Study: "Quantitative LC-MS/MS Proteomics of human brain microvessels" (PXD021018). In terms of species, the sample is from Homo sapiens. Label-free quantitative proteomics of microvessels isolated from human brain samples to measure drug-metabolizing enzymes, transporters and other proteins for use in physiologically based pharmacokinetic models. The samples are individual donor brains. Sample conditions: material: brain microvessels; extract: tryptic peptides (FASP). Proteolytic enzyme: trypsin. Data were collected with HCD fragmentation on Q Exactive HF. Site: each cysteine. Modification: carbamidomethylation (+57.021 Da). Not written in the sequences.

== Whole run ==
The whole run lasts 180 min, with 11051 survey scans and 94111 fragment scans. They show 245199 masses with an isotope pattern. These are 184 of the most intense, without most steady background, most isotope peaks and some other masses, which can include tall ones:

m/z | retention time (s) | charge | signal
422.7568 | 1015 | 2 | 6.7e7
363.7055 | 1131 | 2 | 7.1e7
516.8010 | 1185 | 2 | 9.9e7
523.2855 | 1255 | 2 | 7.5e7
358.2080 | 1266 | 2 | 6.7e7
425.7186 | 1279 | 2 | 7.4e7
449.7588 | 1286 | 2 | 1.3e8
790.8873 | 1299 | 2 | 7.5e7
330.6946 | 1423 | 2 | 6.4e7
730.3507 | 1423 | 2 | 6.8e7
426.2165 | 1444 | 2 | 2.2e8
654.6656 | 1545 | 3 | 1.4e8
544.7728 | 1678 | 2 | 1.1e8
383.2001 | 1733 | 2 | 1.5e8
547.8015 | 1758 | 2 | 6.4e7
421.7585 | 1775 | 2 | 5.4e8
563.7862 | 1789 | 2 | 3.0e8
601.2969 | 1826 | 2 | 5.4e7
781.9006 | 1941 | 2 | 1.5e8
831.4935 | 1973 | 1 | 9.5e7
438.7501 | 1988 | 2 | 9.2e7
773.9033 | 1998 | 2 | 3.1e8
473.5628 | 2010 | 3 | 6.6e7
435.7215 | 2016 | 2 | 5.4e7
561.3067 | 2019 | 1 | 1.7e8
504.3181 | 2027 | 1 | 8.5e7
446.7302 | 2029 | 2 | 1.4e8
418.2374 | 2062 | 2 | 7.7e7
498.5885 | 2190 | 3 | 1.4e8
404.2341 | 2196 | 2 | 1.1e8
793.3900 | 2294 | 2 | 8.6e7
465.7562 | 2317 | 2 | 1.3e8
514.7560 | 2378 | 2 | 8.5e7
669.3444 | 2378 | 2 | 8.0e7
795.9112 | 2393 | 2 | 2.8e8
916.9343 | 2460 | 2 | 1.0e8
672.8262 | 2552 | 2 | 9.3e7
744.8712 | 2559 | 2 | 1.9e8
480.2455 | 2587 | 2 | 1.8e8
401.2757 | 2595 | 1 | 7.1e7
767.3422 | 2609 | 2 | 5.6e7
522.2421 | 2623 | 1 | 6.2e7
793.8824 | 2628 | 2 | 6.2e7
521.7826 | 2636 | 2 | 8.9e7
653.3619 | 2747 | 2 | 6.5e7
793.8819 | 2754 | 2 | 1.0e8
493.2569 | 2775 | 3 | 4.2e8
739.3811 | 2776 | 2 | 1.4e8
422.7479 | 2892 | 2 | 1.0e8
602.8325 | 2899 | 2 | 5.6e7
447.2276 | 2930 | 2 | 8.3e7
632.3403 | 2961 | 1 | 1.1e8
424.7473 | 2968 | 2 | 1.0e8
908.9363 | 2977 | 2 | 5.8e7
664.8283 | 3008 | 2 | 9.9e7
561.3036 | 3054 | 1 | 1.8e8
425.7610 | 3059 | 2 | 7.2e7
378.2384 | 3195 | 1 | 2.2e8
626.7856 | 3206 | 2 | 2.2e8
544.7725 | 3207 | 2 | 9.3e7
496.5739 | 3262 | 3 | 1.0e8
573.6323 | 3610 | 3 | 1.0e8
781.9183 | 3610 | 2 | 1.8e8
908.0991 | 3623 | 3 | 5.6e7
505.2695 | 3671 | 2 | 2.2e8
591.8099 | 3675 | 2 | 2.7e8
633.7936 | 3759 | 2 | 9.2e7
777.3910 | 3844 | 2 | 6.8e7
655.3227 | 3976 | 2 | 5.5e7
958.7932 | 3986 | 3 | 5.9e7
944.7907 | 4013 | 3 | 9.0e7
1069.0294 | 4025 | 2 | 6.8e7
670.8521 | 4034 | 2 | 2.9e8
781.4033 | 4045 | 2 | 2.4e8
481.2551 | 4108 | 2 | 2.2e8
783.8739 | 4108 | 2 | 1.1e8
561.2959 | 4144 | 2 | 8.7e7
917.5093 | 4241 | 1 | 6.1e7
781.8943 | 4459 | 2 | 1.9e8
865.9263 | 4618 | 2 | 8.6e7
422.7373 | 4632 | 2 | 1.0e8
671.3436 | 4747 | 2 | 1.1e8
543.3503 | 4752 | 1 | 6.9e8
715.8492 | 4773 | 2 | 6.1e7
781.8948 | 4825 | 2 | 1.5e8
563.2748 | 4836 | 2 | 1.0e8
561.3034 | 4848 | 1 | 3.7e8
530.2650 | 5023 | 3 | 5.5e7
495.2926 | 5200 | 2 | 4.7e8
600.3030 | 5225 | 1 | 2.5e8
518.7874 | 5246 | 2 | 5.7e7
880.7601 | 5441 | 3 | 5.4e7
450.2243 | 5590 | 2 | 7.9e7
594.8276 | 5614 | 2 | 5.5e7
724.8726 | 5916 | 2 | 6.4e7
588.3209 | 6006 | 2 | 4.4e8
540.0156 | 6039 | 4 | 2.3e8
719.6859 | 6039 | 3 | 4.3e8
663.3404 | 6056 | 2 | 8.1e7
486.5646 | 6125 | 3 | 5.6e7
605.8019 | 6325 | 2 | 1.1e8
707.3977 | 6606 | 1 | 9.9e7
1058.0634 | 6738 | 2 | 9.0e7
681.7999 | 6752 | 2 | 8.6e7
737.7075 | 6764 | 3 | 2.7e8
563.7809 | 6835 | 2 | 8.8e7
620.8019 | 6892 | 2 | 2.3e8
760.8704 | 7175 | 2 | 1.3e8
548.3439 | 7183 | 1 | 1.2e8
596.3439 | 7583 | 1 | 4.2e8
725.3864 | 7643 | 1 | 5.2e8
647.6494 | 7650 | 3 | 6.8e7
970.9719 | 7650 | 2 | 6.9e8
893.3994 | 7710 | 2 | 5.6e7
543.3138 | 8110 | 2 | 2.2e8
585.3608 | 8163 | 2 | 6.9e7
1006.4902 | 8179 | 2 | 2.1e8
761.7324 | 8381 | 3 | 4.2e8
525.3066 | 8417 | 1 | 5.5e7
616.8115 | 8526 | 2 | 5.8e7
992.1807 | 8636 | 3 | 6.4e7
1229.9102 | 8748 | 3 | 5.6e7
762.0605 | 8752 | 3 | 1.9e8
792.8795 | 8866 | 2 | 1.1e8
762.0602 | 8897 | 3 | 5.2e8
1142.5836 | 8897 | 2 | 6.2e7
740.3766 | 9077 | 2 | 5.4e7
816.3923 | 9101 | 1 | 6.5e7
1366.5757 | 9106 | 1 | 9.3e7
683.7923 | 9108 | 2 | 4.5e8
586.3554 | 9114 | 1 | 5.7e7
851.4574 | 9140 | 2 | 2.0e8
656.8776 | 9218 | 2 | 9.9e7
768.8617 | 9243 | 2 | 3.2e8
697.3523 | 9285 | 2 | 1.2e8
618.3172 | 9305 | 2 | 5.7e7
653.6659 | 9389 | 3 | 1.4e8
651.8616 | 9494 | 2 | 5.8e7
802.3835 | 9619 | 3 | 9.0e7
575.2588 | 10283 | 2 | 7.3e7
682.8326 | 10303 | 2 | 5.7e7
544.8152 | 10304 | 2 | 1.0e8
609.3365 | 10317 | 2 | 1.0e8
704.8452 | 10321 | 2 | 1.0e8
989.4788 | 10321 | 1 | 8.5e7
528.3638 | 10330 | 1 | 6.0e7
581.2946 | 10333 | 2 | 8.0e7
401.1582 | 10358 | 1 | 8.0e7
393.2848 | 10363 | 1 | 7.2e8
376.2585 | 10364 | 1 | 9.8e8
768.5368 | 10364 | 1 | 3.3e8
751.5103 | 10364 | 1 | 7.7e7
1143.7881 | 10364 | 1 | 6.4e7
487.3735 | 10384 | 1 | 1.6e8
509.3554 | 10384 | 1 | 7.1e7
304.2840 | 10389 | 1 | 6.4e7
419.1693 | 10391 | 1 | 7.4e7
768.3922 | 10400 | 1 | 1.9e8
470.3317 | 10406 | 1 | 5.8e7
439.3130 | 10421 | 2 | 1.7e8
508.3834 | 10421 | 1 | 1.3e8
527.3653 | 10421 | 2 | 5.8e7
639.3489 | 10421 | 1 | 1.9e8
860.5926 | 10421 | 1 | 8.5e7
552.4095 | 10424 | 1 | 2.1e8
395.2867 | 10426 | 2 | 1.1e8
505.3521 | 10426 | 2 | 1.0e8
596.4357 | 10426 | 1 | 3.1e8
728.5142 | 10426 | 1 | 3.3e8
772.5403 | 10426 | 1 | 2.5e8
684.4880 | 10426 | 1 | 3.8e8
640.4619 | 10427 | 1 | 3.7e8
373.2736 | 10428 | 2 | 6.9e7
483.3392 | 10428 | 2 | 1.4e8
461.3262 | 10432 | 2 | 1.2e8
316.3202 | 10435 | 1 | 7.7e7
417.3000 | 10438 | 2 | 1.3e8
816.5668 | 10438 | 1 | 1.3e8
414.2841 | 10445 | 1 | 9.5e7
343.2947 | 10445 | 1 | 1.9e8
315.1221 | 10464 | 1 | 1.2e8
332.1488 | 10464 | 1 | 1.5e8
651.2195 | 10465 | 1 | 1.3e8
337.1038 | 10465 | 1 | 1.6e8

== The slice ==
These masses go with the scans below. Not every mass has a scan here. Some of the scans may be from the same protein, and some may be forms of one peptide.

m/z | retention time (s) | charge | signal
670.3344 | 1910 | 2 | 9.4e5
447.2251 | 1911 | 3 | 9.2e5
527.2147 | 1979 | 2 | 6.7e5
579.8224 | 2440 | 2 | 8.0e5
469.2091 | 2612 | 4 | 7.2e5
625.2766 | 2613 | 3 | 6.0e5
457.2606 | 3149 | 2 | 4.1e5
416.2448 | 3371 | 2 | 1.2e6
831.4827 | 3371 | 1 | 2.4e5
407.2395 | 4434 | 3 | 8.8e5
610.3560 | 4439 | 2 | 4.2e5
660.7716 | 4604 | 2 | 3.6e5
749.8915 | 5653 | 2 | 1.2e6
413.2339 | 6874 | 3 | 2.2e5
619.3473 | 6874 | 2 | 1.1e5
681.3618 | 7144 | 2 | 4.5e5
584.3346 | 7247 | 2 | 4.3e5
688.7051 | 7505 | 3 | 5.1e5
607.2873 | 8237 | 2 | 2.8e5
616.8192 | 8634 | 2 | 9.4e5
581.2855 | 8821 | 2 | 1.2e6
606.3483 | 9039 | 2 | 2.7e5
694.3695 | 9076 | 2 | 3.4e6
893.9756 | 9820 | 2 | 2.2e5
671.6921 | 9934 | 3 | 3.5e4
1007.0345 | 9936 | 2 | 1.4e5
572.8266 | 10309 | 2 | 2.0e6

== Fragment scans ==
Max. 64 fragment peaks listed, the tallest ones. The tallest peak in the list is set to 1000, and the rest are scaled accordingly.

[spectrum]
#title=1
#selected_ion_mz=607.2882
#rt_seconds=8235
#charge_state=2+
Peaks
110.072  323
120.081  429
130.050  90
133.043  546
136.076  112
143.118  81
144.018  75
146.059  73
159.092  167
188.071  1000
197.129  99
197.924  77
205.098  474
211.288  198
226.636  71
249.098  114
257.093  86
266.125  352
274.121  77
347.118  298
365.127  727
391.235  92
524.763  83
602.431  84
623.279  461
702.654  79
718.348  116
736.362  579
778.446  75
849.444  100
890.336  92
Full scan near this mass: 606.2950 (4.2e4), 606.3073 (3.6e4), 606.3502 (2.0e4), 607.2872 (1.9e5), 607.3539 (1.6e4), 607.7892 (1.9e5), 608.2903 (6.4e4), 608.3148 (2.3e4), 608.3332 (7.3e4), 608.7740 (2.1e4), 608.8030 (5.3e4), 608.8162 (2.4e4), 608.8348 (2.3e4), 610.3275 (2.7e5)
Peptide: HQLDEIICW
Match confidence: high
From: Utrophin (UTRN, P46939)
What each peak is: y(1) (205.098); y(2) (365.127); b(2) (266.125); b(5) (623.279); b(6) (736.362); b(7) (849.444); y(2)-H2O (347.118); b(2)-NH3 (249.098); b(6)-H2O (718.348); int. IC (274.121); H immonium (110.072); C(cam) immonium (133.043); W immonium (159.092)

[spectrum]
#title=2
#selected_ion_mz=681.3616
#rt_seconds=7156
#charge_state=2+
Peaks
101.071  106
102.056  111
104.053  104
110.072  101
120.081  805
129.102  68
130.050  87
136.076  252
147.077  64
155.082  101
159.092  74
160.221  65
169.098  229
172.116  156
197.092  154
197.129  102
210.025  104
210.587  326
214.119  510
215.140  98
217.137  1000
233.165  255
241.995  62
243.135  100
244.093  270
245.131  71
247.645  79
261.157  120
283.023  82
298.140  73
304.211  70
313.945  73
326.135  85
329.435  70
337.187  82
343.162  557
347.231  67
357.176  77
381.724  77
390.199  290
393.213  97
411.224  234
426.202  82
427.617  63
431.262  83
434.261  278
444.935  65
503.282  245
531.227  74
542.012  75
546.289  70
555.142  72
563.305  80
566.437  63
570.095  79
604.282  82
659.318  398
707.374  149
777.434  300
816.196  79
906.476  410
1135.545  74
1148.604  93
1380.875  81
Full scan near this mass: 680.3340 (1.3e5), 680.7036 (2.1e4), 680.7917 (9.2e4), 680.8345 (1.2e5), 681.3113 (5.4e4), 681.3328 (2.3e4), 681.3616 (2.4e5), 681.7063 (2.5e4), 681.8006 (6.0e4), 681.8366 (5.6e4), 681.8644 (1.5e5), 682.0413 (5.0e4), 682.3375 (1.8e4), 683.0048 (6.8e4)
Peptide: VNEIETIESSLK
Match confidence: high
From: Utrophin (UTRN, P46939)
What each peak is: y(3) (347.231); y(4) (434.261); y(5) (563.305); y(7) (777.434); y(8) (906.476); y(10) (1148.604); b(2) (214.119); b(3) (343.162); y(1)-H2O (129.102); b(2)-NH3 (197.092); b(3)-NH3 (326.135); int. NEI (357.176); E immonium (102.056)

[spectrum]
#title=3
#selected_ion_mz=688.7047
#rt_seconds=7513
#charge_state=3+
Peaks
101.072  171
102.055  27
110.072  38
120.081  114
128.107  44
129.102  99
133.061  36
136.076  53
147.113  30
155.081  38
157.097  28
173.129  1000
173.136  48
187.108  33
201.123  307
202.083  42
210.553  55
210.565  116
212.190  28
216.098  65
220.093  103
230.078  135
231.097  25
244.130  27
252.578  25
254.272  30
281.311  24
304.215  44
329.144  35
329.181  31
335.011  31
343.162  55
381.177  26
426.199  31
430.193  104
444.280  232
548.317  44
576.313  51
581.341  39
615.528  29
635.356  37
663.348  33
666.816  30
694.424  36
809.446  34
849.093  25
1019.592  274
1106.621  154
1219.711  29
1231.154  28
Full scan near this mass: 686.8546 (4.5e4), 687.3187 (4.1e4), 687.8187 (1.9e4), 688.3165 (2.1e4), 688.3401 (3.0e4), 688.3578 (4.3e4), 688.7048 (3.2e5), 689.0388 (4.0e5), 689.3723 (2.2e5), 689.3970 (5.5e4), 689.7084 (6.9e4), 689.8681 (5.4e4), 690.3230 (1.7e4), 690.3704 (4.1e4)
Peptide: TVNDLSSQLSPLDLHPSLK
Match confidence: high
From: Utrophin (UTRN, P46939)
What each peak is: y(1) (147.113); y(4) (444.280); y(5) (581.341); y(6) (694.424); y(7) (809.446); y(9) (1019.592); y(10) (1106.621); y(11) (1219.711); b(2) (201.123); b(4) (430.193); y(1)-H2O (129.102); a(2) (173.129); int. ND-CO (202.083); int. SQ (216.098); int. ND (230.078); int. VND (329.144); int. SQL (329.181); int. NDL (343.162); int. PLDLH (576.313); Q immonium (101.072); H immonium (110.072)

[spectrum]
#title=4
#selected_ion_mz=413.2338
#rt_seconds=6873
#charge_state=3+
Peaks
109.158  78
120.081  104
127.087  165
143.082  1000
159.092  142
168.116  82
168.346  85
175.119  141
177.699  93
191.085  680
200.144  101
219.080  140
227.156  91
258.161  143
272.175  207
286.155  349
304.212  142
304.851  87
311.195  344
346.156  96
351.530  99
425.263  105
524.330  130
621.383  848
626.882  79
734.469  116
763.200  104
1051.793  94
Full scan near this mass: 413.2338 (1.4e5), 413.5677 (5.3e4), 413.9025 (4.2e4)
Peptide: SMVWLPVLHR
Match confidence: high
From: Utrophin (UTRN, P46939) (or a close relative)
What each peak is: y(1) (175.119); y(3) (425.263); y(4) (524.330); y(5) (621.383); y(5)^2 (311.195); y(6) (734.469); b(2) (219.080); a(2) (191.085); int. VW-CO (258.161); int. VW (286.155); W immonium (159.092)

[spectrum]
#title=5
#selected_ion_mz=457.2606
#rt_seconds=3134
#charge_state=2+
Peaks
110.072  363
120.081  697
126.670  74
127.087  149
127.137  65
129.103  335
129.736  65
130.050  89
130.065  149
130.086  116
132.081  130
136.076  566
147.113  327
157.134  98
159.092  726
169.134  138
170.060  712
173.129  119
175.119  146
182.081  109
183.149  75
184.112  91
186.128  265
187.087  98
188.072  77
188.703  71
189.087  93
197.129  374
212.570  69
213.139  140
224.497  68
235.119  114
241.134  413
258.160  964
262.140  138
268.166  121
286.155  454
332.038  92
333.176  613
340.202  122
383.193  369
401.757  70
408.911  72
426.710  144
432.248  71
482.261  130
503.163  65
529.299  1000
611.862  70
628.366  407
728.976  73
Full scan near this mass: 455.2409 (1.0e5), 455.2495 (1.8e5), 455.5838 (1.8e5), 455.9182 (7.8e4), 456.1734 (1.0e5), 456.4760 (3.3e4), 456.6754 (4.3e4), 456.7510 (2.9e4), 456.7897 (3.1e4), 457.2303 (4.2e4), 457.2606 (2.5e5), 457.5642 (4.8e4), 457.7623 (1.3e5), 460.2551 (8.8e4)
Peptide: WVVPVADK
Match confidence: high
From: Epidermal growth factor receptor substrate 15-like 1 (EPS15L1, Q9UBC2)
What each peak is: y(1) (147.113); y(2) (262.140); y(3) (333.176); y(4) (432.248); y(5) (529.299); y(6) (628.366); b(2) (286.155); y(1)-H2O (129.103); y(1)-NH3 (130.086); a(2) (258.160); int. PVA (268.166); int. PVAD (383.193); W immonium (159.092)

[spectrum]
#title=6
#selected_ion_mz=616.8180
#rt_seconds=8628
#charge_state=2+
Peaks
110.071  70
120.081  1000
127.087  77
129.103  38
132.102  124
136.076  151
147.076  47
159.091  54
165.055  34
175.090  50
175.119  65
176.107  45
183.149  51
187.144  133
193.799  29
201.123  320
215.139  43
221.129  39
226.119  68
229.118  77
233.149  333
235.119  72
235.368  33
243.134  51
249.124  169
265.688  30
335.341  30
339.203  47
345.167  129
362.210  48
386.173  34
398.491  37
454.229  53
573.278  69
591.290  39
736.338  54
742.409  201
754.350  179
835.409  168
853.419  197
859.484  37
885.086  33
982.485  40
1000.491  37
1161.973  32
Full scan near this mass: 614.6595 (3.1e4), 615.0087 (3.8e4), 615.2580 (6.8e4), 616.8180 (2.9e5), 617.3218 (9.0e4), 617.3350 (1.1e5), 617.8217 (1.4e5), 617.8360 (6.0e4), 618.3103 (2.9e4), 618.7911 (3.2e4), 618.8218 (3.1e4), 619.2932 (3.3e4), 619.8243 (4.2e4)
Peptide: HPQLDYVFTL
Match confidence: high
From: Utrophin (UTRN, P46939)
What each peak is: y(1) (132.102); y(2) (233.149); b(2) (235.119); b(5) (591.290); b(6) (754.350); b(7) (853.419); b(8) (1000.491); y(2)-H2O (215.139); y(3)-H2O (362.210); b(3)-H2O (345.167); b(5)-H2O (573.278); b(6)-H2O (736.338); b(7)-H2O (835.409); b(8)-H2O (982.485); int. LD-CO (201.123); int. FT-CO (221.129); int. PQ (226.119); int. LD (229.118); int. FT (249.124); int. PQL (339.203); int. PQLD (454.229); H immonium (110.071); F immonium (120.081); Y immonium (136.076)

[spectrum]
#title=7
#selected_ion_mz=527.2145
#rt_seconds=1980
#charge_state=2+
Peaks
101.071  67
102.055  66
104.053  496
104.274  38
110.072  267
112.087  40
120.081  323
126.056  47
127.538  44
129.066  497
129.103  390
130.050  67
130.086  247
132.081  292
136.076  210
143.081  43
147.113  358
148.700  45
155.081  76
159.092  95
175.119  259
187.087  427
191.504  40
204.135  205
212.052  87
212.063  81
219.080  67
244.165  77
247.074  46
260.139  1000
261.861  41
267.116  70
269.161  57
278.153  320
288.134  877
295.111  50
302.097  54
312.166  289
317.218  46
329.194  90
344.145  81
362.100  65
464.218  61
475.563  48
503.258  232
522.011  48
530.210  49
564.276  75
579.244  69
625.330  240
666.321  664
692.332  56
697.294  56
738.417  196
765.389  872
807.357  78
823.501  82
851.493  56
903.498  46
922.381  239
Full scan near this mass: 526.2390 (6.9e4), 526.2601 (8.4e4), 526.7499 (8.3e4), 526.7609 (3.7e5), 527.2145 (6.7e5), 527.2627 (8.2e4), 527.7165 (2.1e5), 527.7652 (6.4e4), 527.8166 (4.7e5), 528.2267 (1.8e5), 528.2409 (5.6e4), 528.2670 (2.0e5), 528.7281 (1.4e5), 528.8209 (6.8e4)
Peptide: MDDLDADMK
Match confidence: high
From: Utrophin (UTRN, P46939)
What each peak is: y(1) (147.113); y(2) (278.153); y(4) (464.218); y(5) (579.244); y(6) (692.332); y(7) (807.357); y(8) (922.381); b(2) (247.074); b(3) (362.100); y(1)-H2O (129.103); y(1)-NH3 (130.086); a(2) (219.080); M immonium (104.053)

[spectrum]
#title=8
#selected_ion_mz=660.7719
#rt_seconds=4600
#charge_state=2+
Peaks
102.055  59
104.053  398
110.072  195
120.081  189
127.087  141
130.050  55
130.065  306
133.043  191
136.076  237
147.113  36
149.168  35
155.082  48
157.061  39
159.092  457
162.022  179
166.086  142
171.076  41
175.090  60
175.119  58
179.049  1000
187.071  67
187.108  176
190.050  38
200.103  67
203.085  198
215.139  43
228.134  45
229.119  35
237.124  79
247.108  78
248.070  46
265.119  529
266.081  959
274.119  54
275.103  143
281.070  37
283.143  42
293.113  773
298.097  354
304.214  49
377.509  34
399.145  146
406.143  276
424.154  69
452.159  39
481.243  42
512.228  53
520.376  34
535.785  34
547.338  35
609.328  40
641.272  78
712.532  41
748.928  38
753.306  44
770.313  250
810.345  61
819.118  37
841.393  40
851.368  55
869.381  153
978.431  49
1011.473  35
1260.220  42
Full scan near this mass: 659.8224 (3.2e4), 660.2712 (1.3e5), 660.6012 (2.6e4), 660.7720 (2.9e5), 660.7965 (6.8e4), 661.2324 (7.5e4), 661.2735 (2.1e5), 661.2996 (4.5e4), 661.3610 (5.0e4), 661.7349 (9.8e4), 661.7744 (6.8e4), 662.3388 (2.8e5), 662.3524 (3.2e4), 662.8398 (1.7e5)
Peptide: CHTLEEVWSC
Match confidence: high
From: Utrophin (UTRN, P46939)
What each peak is: y(1) (179.049); y(2) (266.081); y(3) (452.159); b(2) (298.097); b(3) (399.145); b(4) (512.228); b(5) (641.272); b(6) (770.313); b(7) (869.381); y(2)-H2O (248.070); b(7)-H2O (851.368); a(1) (133.043); a(7) (841.393); int. TL (215.139); int. EV (229.119); int. WS (274.119); int. HTLE (481.243); E immonium (102.055); H immonium (110.072); W immonium (159.092)

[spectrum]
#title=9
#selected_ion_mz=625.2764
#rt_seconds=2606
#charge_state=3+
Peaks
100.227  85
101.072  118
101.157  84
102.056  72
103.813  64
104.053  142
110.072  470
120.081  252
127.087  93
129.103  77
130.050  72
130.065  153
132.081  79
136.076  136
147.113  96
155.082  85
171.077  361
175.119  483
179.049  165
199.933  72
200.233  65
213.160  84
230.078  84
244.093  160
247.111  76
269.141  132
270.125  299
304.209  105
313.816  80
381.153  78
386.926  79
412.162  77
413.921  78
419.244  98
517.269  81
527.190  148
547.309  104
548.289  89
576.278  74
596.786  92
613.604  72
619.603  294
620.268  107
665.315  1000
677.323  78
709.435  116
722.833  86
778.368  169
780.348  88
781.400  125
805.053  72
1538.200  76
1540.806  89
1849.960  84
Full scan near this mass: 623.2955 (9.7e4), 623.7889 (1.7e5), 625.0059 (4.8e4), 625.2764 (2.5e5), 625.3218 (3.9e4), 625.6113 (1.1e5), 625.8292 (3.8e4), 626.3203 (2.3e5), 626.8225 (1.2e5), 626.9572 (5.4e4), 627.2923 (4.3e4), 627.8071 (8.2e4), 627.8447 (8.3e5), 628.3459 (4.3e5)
Peptide: QWDDHREETEELMR
Match confidence: high
From: Utrophin (UTRN, P46939)
What each peak is: y(1) (175.119); y(3) (419.244); y(4) (548.289); y(5) (677.323); y(6) (778.368); y(9)^2 (596.786); y(10)^2 (665.315); y(11)^2 (722.833); y(12)^2 (780.348); b(3)-H2O (412.162); b(4)-H2O (527.190); a(1) (101.072); parent-NH3^3 (619.603); E immonium (102.056); M immonium (104.053); H immonium (110.072)

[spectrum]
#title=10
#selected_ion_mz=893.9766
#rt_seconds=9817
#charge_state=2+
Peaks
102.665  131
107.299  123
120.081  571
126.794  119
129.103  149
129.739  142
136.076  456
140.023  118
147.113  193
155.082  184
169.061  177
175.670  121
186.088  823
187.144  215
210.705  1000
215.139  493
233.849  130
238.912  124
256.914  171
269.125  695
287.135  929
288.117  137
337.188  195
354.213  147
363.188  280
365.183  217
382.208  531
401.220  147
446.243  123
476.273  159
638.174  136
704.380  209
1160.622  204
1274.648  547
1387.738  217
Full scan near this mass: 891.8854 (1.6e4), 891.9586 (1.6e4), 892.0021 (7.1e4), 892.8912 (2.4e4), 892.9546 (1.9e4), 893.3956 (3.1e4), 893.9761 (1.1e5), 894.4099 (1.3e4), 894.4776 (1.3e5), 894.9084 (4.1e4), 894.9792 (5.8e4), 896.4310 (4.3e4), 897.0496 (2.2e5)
Peptide: GQTLIDGGILDDIISEK
Match confidence: high
From: Utrophin (UTRN, P46939)
What each peak is: y(1) (147.113); y(3) (363.188); y(4) (476.273); y(6) (704.380); y(12) (1274.648); y(13) (1387.738); b(2) (186.088); b(3) (287.135); y(1)-H2O (129.103); b(2)-NH3 (169.061); b(3)-H2O (269.125); b(4)-H2O (382.208); int. TL-CO (187.144); int. TL (215.139)

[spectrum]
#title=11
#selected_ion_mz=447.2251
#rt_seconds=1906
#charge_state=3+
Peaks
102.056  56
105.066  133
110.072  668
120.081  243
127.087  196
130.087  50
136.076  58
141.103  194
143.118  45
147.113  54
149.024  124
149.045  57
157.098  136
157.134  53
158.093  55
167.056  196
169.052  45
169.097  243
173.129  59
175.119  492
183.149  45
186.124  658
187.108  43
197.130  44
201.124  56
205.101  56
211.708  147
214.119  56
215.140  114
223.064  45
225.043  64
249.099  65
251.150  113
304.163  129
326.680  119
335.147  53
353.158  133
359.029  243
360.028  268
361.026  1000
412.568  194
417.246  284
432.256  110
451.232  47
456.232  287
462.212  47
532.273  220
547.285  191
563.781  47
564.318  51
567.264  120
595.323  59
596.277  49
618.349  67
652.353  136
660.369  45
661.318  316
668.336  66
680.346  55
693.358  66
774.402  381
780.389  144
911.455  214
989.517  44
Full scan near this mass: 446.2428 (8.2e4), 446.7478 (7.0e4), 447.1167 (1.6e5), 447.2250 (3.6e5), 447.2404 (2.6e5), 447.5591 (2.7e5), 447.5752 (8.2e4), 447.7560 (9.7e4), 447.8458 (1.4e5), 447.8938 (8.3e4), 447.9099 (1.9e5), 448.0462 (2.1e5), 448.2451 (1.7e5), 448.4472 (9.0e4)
Peptide: NVSQHLEDLER
Match confidence: high
From: Utrophin (UTRN, P46939)
What each peak is: y(1) (175.119); y(2) (304.163); y(3) (417.246); y(4) (532.273); y(5) (661.318); y(6) (774.402); y(7) (911.455); y(7)^2 (456.232); y(9)^2 (563.781); b(2) (214.119); b(8)^2 (462.212); y(1)-NH3 (158.093); a(2) (186.124); int. SQH-H2O (335.147); int. SQH (353.158); E immonium (102.056); H immonium (110.072)

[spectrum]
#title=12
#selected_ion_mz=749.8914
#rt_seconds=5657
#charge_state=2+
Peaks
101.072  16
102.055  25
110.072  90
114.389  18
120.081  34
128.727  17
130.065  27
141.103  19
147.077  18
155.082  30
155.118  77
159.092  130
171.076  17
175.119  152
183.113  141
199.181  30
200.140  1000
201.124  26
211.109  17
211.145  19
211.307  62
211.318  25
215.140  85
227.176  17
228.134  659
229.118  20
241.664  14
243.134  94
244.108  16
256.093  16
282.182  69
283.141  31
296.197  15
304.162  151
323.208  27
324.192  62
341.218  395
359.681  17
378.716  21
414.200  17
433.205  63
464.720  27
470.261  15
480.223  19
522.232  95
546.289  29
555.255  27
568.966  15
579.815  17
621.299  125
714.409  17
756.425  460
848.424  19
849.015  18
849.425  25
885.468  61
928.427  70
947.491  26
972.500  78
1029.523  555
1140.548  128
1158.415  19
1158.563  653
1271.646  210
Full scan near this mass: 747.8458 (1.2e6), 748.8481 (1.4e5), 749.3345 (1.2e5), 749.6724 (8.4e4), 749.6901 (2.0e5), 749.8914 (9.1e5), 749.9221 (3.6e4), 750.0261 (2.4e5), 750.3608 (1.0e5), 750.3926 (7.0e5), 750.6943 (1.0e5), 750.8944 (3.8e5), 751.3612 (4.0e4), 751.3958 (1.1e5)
Peptide: NLIEGSEPILEER
Match confidence: high
From: Utrophin (UTRN, P46939)
What each peak is: y(1) (175.119); y(2) (304.162); y(3) (433.205); y(4) (546.289); y(6) (756.425); y(6)^2 (378.716); y(7) (885.468); y(8) (972.500); y(9) (1029.523); y(10) (1158.563); y(11) (1271.646); b(2) (228.134); b(3) (341.218); b(4) (470.261); y(10)-H2O (1140.548); b(2)-NH3 (211.109); b(3)-H2O (323.208); b(3)-NH3 (324.192); a(2) (200.140); int. LI-CO (199.181); int. PI (211.145); int. IE-CO (215.140); int. LI (227.176); int. IE (243.134); E immonium (102.055)

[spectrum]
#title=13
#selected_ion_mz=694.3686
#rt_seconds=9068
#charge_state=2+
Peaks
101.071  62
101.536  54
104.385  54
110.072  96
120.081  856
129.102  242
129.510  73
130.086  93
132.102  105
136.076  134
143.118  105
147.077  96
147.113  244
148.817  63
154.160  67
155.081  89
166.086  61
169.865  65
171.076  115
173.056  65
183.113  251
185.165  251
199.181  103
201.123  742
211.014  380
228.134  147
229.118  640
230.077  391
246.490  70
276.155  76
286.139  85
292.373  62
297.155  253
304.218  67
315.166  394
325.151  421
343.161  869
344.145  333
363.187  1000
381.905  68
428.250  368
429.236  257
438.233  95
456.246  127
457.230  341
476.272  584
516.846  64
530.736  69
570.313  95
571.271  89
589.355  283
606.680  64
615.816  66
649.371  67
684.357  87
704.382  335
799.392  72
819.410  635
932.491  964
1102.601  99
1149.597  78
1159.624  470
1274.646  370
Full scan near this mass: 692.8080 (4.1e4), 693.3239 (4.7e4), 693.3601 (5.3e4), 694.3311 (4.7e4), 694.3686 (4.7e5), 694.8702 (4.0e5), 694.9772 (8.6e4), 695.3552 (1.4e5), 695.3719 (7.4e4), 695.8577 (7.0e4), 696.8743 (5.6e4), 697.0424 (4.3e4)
Compared with scan 10, this peptide measures about 399.22 Da lighter. The peaks in common include that scan's y(1), y(3), y(4), y(6) and y(12).
Peptide: IDGGILDDIISEK
Match confidence: high
From: Utrophin (UTRN, P46939)
What each peak is: y(1) (147.113); y(2) (276.155); y(3) (363.187); y(4) (476.272); y(5) (589.355); y(6) (704.382); y(7) (819.410); y(8) (932.491); y(10) (1102.601); y(11) (1159.624); y(12) (1274.646); b(2) (229.118); b(3) (286.139); b(4) (343.161); b(5) (456.246); b(7) (684.357); y(1)-H2O (129.102); y(1)-NH3 (130.086); b(4)-H2O (325.151); b(5)-H2O (438.233); a(2) (201.123); a(4) (315.166); a(5) (428.250); int. DG (173.056); int. GGI (228.134); int. DGG (230.077); int. LDD (344.145); int. DIIS (429.236); int. ILDD (457.230)

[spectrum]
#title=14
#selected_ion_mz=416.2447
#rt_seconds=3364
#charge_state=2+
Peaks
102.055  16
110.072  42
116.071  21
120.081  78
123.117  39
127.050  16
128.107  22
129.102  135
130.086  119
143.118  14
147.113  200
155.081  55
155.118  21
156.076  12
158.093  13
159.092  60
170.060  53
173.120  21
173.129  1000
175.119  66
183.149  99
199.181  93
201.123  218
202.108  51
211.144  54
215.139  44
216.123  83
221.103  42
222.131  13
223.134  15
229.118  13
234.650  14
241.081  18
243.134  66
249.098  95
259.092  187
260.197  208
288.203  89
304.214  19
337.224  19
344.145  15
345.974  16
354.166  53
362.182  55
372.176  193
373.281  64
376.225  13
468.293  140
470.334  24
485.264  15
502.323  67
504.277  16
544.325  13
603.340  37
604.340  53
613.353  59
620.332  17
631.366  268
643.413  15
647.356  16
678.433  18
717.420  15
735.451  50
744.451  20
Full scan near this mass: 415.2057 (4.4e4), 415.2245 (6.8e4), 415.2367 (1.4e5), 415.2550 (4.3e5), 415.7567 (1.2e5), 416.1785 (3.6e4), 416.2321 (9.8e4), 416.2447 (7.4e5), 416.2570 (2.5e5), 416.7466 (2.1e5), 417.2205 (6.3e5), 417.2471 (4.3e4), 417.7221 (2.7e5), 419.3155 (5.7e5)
Peptide: SLEELIK
Match confidence: high
From: Utrophin (UTRN, P46939) (or a close relative)
What each peak is: y(1) (147.113); y(2) (260.197); y(3) (373.281); y(4) (502.323); y(5) (631.366); y(6) (744.451); b(2) (201.123); y(1)-H2O (129.102); y(1)-NH3 (130.086); y(5)-H2O (613.353); a(2) (173.129); int. LE-CO (215.139); int. EE-H2O (241.081); int. LE (243.134); int. EE (259.092); int. LEE-H2O (354.166); int. LEE (372.176); int. LEEL (485.264); E immonium (102.055)

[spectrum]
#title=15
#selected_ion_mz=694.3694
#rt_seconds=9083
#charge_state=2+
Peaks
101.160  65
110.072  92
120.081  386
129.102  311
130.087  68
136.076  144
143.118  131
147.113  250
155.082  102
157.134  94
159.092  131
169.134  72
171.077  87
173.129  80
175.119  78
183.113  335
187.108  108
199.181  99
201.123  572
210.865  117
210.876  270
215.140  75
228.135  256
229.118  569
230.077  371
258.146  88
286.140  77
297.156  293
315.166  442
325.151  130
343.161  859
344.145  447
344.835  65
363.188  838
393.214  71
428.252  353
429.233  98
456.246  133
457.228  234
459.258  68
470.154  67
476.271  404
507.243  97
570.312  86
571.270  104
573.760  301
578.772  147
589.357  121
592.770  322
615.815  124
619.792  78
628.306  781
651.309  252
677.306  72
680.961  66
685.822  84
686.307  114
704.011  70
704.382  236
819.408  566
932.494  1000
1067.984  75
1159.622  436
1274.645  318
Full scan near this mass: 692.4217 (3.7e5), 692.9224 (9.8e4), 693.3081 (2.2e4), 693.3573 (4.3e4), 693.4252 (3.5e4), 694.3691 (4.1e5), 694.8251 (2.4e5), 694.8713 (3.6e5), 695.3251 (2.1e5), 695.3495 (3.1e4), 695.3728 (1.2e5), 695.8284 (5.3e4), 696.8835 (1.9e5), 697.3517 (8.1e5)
Same precursor as scan 13 and at about the same time. The peaks in common include that scan's y(3), y(4), y(5), y(6), y(7), y(8), y(11) and y(12).
Peptide: IDGGILDDIISEK
Match confidence: high
From: Utrophin (UTRN, P46939)
What each peak is: y(1) (147.113); y(3) (363.188); y(4) (476.271); y(5) (589.357); y(6) (704.382); y(7) (819.408); y(8) (932.494); y(11) (1159.622); y(12) (1274.645); b(2) (229.118); b(3) (286.140); b(4) (343.161); b(5) (456.246); y(1)-H2O (129.102); y(1)-NH3 (130.087); b(4)-H2O (325.151); a(2) (201.123); a(3) (258.146); a(4) (315.166); a(5) (428.252); int. GGI (228.135); int. DGG (230.077); int. LDD (344.145); int. DIIS (429.233); int. ILDD (457.228)

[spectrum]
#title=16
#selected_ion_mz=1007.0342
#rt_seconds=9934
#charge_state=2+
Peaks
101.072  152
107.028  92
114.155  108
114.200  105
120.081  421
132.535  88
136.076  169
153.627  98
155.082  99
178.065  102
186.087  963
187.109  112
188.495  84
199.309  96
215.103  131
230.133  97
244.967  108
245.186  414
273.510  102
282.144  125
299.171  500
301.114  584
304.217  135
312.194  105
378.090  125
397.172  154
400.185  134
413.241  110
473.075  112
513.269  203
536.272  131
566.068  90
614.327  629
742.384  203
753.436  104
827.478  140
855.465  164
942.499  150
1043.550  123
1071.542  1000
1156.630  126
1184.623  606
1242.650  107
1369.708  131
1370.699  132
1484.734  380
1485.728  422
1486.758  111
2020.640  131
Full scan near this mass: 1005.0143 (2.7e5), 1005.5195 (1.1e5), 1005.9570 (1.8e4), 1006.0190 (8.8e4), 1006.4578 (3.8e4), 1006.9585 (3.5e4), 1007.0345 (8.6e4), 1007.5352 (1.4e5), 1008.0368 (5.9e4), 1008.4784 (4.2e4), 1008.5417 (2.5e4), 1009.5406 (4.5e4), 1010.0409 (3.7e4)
Peptide: RQTLDQLSEIGQDVGQLL
Match confidence: high
From: Utrophin (UTRN, P46939)
What each peak is: y(2) (245.186); b(5) (614.327); b(6) (742.384); b(7) (855.465); b(8) (942.499); b(9) (1071.542); b(9)^2 (536.272); b(10) (1184.623); b(12) (1369.708); b(13) (1484.734); y(4)-NH3 (413.241); a(7) (827.478); a(9) (1043.550); a(10) (1156.630); int. IGQ (299.171); int. GQD (301.114); int. GQDV (400.185); Q immonium (101.072); b(13) iso1 (1485.728)

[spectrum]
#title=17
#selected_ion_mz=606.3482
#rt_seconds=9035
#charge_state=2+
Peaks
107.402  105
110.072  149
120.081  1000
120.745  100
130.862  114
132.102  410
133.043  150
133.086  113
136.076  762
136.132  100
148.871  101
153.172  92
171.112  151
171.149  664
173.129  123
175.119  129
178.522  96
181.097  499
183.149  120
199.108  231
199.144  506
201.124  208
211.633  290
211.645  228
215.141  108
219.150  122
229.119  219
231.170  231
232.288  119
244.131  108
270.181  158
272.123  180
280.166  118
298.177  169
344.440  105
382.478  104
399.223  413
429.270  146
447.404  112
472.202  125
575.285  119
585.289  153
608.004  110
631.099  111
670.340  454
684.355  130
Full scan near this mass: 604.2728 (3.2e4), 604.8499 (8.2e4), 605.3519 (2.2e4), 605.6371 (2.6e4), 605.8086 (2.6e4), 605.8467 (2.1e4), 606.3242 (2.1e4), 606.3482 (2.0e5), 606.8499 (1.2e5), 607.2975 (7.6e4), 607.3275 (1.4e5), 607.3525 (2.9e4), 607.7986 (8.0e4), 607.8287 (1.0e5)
Peptide: VVAEVGDIPTVL
Match confidence: high
From: Ras-related protein Rab-23 (RAB23, Q9ULC3)
What each peak is: y(1) (132.102); y(2) (231.170); y(4) (429.270); b(2) (199.144); b(3) (270.181); b(4) (399.223); b(7) (670.340); a(2) (171.149); int. VGD (272.123); int. PTV-H2O (280.166); int. PTV (298.177)

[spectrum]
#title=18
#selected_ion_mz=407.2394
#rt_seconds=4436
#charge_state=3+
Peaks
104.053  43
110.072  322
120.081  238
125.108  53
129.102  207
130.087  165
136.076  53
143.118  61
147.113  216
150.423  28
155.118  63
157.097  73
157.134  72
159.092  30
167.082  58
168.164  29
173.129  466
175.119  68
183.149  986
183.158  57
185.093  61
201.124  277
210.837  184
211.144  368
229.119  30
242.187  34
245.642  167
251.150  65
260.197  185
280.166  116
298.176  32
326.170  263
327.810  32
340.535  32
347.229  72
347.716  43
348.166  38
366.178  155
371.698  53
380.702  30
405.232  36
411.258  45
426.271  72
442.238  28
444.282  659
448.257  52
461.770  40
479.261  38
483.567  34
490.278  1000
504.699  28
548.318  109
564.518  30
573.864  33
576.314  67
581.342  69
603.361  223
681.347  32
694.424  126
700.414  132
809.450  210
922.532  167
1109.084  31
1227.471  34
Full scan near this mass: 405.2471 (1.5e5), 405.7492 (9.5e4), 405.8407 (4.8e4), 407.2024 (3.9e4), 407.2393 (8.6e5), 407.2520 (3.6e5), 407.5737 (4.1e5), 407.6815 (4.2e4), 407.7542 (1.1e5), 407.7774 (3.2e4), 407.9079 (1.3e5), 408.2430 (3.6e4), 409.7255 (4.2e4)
Relative to scan 3, the neutral mass is about 844.40 Da lighter. Recurring here: that scan's y(1), y(4), y(5), y(6) and y(7).
Peptide: LSPLDLHPSLK
Match confidence: high
From: Utrophin (UTRN, P46939)
What each peak is: y(1) (147.113); y(2) (260.197); y(3) (347.229); y(4) (444.282); y(5) (581.342); y(6) (694.424); y(6)^2 (347.716); y(7) (809.450); y(7)^2 (405.232); y(8) (922.532); y(8)^2 (461.770); y(9)^3 (340.535); b(2) (201.124); b(3) (298.176); b(4) (411.258); y(1)-H2O (129.102); y(1)-NH3 (130.087); y(2)-H2O (242.187); y(4)-H2O (426.271); b(3)-H2O (280.166); a(2) (173.129); int. PLD (326.170); int. DLH (366.178); int. LDLH (479.261); int. PLDLH (576.314); H immonium (110.072)

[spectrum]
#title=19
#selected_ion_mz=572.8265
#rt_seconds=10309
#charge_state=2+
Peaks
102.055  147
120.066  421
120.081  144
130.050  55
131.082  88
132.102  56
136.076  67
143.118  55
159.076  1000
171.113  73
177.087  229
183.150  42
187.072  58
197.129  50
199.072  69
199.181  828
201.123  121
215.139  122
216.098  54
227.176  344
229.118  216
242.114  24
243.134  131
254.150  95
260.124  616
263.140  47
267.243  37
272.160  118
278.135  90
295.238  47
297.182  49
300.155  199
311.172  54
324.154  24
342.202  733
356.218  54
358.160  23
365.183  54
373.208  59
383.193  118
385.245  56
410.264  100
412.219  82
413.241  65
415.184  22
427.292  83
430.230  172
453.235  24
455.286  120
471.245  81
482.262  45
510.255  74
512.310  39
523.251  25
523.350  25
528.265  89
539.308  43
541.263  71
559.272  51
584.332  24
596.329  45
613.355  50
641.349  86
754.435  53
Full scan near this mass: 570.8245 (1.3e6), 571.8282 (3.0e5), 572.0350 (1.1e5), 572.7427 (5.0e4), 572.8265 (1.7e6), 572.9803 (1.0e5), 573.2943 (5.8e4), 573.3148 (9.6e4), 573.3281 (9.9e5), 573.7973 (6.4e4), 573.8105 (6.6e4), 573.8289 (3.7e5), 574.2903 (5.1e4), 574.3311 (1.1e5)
Peptide: LLDLLEGLTGT
Match confidence: high
From: Utrophin (UTRN, P46939)
What each peak is: y(1) (120.066); y(2) (177.087); y(3) (278.135); b(2) (227.176); b(3) (342.202); b(4) (455.286); b(7) (754.435); y(1)-H2O (102.055); y(2)-H2O (159.076); y(3)-H2O (260.124); y(4)-H2O (373.208); y(5)-H2O (430.230); y(6)-H2O (559.272); a(2) (199.181); a(4) (427.292); int. GL-CO (143.118); int. GL (171.113); int. EG (187.072); int. LT-H2O (197.129); int. LD-CO (201.123); int. LT (215.139); int. LD (229.118); int. LE (243.134); int. GLT-H2O (254.150); int. GLT (272.160); int. LEG (300.155); int. LLE (356.218); int. LLEG (413.241); int. DLLE (471.245)

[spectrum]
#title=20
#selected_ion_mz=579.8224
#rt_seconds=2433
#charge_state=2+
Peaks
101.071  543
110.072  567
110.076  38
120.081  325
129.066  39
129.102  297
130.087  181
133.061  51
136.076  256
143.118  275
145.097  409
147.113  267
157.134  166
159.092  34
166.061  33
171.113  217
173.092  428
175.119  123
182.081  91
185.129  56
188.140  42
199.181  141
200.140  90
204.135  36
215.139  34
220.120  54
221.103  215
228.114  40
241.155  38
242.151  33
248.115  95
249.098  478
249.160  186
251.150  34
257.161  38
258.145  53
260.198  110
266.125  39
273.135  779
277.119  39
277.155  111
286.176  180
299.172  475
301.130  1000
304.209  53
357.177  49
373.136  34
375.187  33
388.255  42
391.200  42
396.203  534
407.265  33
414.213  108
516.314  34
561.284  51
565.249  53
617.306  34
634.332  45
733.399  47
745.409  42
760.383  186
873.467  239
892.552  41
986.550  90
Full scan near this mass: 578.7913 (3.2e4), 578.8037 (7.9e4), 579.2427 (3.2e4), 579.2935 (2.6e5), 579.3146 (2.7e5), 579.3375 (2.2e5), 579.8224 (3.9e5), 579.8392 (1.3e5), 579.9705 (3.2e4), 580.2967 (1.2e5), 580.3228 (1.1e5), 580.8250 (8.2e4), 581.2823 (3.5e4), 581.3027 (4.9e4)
Peptide: TAILEDQLQK
Match confidence: high
From: Utrophin (UTRN, P46939)
What each peak is: y(1) (147.113); y(3) (388.255); y(4) (516.314); y(6) (760.383); y(7) (873.467); y(8) (986.550); b(2) (173.092); b(3) (286.176); y(1)-H2O (129.102); y(1)-NH3 (130.087); y(2)-H2O (257.161); y(2)-NH3 (258.145); a(2) (145.097); int. DQL (357.177); int. EDQ (373.136); Q immonium (101.071)

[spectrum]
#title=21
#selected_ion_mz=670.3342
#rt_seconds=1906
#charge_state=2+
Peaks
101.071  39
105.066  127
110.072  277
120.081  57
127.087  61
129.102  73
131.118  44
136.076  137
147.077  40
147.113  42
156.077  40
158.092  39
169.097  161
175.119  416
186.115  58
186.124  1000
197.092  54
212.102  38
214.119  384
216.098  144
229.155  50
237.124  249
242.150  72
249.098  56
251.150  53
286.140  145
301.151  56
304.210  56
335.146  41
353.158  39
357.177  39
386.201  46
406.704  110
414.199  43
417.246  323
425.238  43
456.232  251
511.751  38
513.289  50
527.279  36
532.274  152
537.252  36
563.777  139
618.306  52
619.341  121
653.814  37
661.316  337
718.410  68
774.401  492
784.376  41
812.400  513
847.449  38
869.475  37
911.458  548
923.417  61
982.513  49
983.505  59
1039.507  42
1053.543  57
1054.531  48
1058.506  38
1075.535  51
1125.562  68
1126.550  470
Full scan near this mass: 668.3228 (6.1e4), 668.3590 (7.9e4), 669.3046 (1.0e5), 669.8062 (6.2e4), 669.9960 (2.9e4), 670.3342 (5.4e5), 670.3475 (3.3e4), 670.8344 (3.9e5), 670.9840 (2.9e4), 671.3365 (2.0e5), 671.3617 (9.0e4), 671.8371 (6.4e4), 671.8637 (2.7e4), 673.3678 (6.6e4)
Same neutral mass as scan 11, at another charge and at about the same time. The peaks in common include scan 11's y(1), y(3), y(4), y(5), y(6), y(7), y(7)^2 and y(9)^2.
Peptide: NVSQHLEDLER
Match confidence: high
From: Utrophin (UTRN, P46939)
What each peak is: y(1) (175.119); y(3) (417.246); y(4) (532.274); y(5) (661.316); y(6) (774.401); y(7) (911.458); y(7)^2 (456.232); y(9) (1126.550); y(9)^2 (563.777); b(2) (214.119); b(3) (301.151); b(8) (923.417); y(1)-NH3 (158.092); y(8)-NH3^2 (511.751); b(2)-NH3 (197.092); a(2) (186.124); int. SQ (216.098); int. HL (251.150); int. SQH-H2O (335.146); int. SQH (353.158); Q immonium (101.071); H immonium (110.072)

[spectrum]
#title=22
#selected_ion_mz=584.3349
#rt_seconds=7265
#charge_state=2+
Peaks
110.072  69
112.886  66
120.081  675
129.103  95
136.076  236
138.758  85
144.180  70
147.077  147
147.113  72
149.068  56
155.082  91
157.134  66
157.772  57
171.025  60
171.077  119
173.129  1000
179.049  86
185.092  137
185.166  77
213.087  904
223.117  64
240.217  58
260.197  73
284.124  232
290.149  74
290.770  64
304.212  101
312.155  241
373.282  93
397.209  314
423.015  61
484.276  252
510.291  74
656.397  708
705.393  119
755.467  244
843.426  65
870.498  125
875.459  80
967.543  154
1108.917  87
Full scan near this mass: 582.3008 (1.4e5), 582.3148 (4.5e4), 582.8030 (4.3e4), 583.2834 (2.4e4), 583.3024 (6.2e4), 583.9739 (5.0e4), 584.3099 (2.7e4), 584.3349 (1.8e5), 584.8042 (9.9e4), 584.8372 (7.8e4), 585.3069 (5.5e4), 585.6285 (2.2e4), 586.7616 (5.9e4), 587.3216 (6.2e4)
Peptide: SLPDVPADLLK
Match confidence: high
From: Aspartyl/asparaginyl beta-hydroxylase (ASPH, Q12797)
What each peak is: y(1) (147.113); y(2) (260.197); y(3) (373.282); y(6) (656.397); y(7) (755.467); y(8) (870.498); y(9) (967.543); y(9)^2 (484.276); y(1)-H2O (129.103); a(2) (173.129); int. PAD (284.124); int. PDV (312.155); int. PADL (397.209); int. PADLL (510.291)

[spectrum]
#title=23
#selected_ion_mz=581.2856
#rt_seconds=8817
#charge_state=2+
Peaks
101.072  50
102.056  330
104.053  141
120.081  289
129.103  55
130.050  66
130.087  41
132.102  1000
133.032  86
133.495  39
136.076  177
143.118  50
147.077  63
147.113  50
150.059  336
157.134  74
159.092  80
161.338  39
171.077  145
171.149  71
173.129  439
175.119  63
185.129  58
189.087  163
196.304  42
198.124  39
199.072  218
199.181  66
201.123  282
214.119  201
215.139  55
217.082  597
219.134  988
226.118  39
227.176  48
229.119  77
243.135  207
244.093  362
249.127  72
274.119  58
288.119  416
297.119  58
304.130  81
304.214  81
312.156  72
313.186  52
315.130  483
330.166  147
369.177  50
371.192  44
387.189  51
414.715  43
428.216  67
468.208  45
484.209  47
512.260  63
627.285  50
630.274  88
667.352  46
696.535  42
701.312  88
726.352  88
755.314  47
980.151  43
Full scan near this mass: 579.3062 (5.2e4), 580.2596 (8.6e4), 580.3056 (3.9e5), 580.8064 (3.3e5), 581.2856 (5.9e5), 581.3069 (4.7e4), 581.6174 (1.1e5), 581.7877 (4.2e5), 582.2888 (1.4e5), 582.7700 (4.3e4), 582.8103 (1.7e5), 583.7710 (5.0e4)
Peptide: TDAVNEALESL
Match confidence: high
From: Utrophin (UTRN, P46939)
What each peak is: y(1) (132.102); y(2) (219.134); b(2) (217.082); b(3) (288.119); b(4) (387.189); b(6) (630.274); b(7) (701.312); y(2)-H2O (201.123); y(3)-H2O (330.166); b(2)-H2O (199.072); b(4)-H2O (369.177); b(5)-NH3 (484.209); a(2) (189.087); int. AL-CO (157.134); int. AL (185.129); int. VN (214.119); int. LE-CO (215.139); int. LE (243.135); int. NE (244.093); int. NEA-H2O (297.119); int. NEA (315.130); int. NEAL (428.216); E immonium (102.056)

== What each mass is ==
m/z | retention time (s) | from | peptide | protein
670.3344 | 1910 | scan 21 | NVSQHLEDLER | UTRN
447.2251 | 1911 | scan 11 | NVSQHLEDLER | UTRN
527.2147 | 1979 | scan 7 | MDDLDADMK | UTRN
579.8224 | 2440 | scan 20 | TAILEDQLQK | UTRN
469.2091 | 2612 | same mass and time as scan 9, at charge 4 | QWDDHREETEELMR | UTRN
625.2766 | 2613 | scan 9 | QWDDHREETEELMR | UTRN
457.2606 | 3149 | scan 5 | WVVPVADK | EPS15L1
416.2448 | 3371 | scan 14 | SLEELIK | UTRN (or a close relative)
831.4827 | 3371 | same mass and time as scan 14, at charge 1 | SLEELIK | UTRN (or a close relative)
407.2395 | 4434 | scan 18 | LSPLDLHPSLK | UTRN
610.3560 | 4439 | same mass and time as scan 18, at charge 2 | LSPLDLHPSLK | UTRN
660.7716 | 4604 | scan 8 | CHTLEEVWSC | UTRN
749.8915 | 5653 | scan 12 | NLIEGSEPILEER | UTRN
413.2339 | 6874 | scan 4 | SMVWLPVLHR | UTRN (or a close relative)
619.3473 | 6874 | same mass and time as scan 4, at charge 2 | SMVWLPVLHR | UTRN (or a close relative)
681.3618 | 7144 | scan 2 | VNEIETIESSLK | UTRN
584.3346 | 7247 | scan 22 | SLPDVPADLLK | ASPH
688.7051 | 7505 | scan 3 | TVNDLSSQLSPLDLHPSLK | UTRN
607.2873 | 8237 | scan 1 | HQLDEIICW | UTRN
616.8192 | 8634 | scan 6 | HPQLDYVFTL | UTRN
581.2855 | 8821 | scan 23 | TDAVNEALESL | UTRN
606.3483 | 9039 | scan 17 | VVAEVGDIPTVL | RAB23
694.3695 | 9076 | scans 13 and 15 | IDGGILDDIISEK | UTRN
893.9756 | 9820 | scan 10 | GQTLIDGGILDDIISEK | UTRN
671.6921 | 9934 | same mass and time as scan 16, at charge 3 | RQTLDQLSEIGQDVGQLL | UTRN
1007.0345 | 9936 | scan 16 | RQTLDQLSEIGQDVGQLL | UTRN
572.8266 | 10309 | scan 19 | LLDLLEGLTGT | UTRN

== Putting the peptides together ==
- Scans 1, 2, 3, 4, 6, 7, 8, 9, 10, 11, 12, 13, 14, 15, 16, 18, 19, 20, 21 and 23: 18 peptides of Utrophin (UTRN, P46939). These scans cover residues 66-76, 496-505, 584-601, 782-792, 1063-1074, 1225-1234, 1266-1276, 1294-1310, 1613-1625, 2091-2099, 2280-2289, 2340-2353, 2567-2573, 2700-2708, 2751-2769 and 3048-3057 of its 3433 residues. 2 of the peptides could also come from a close relative.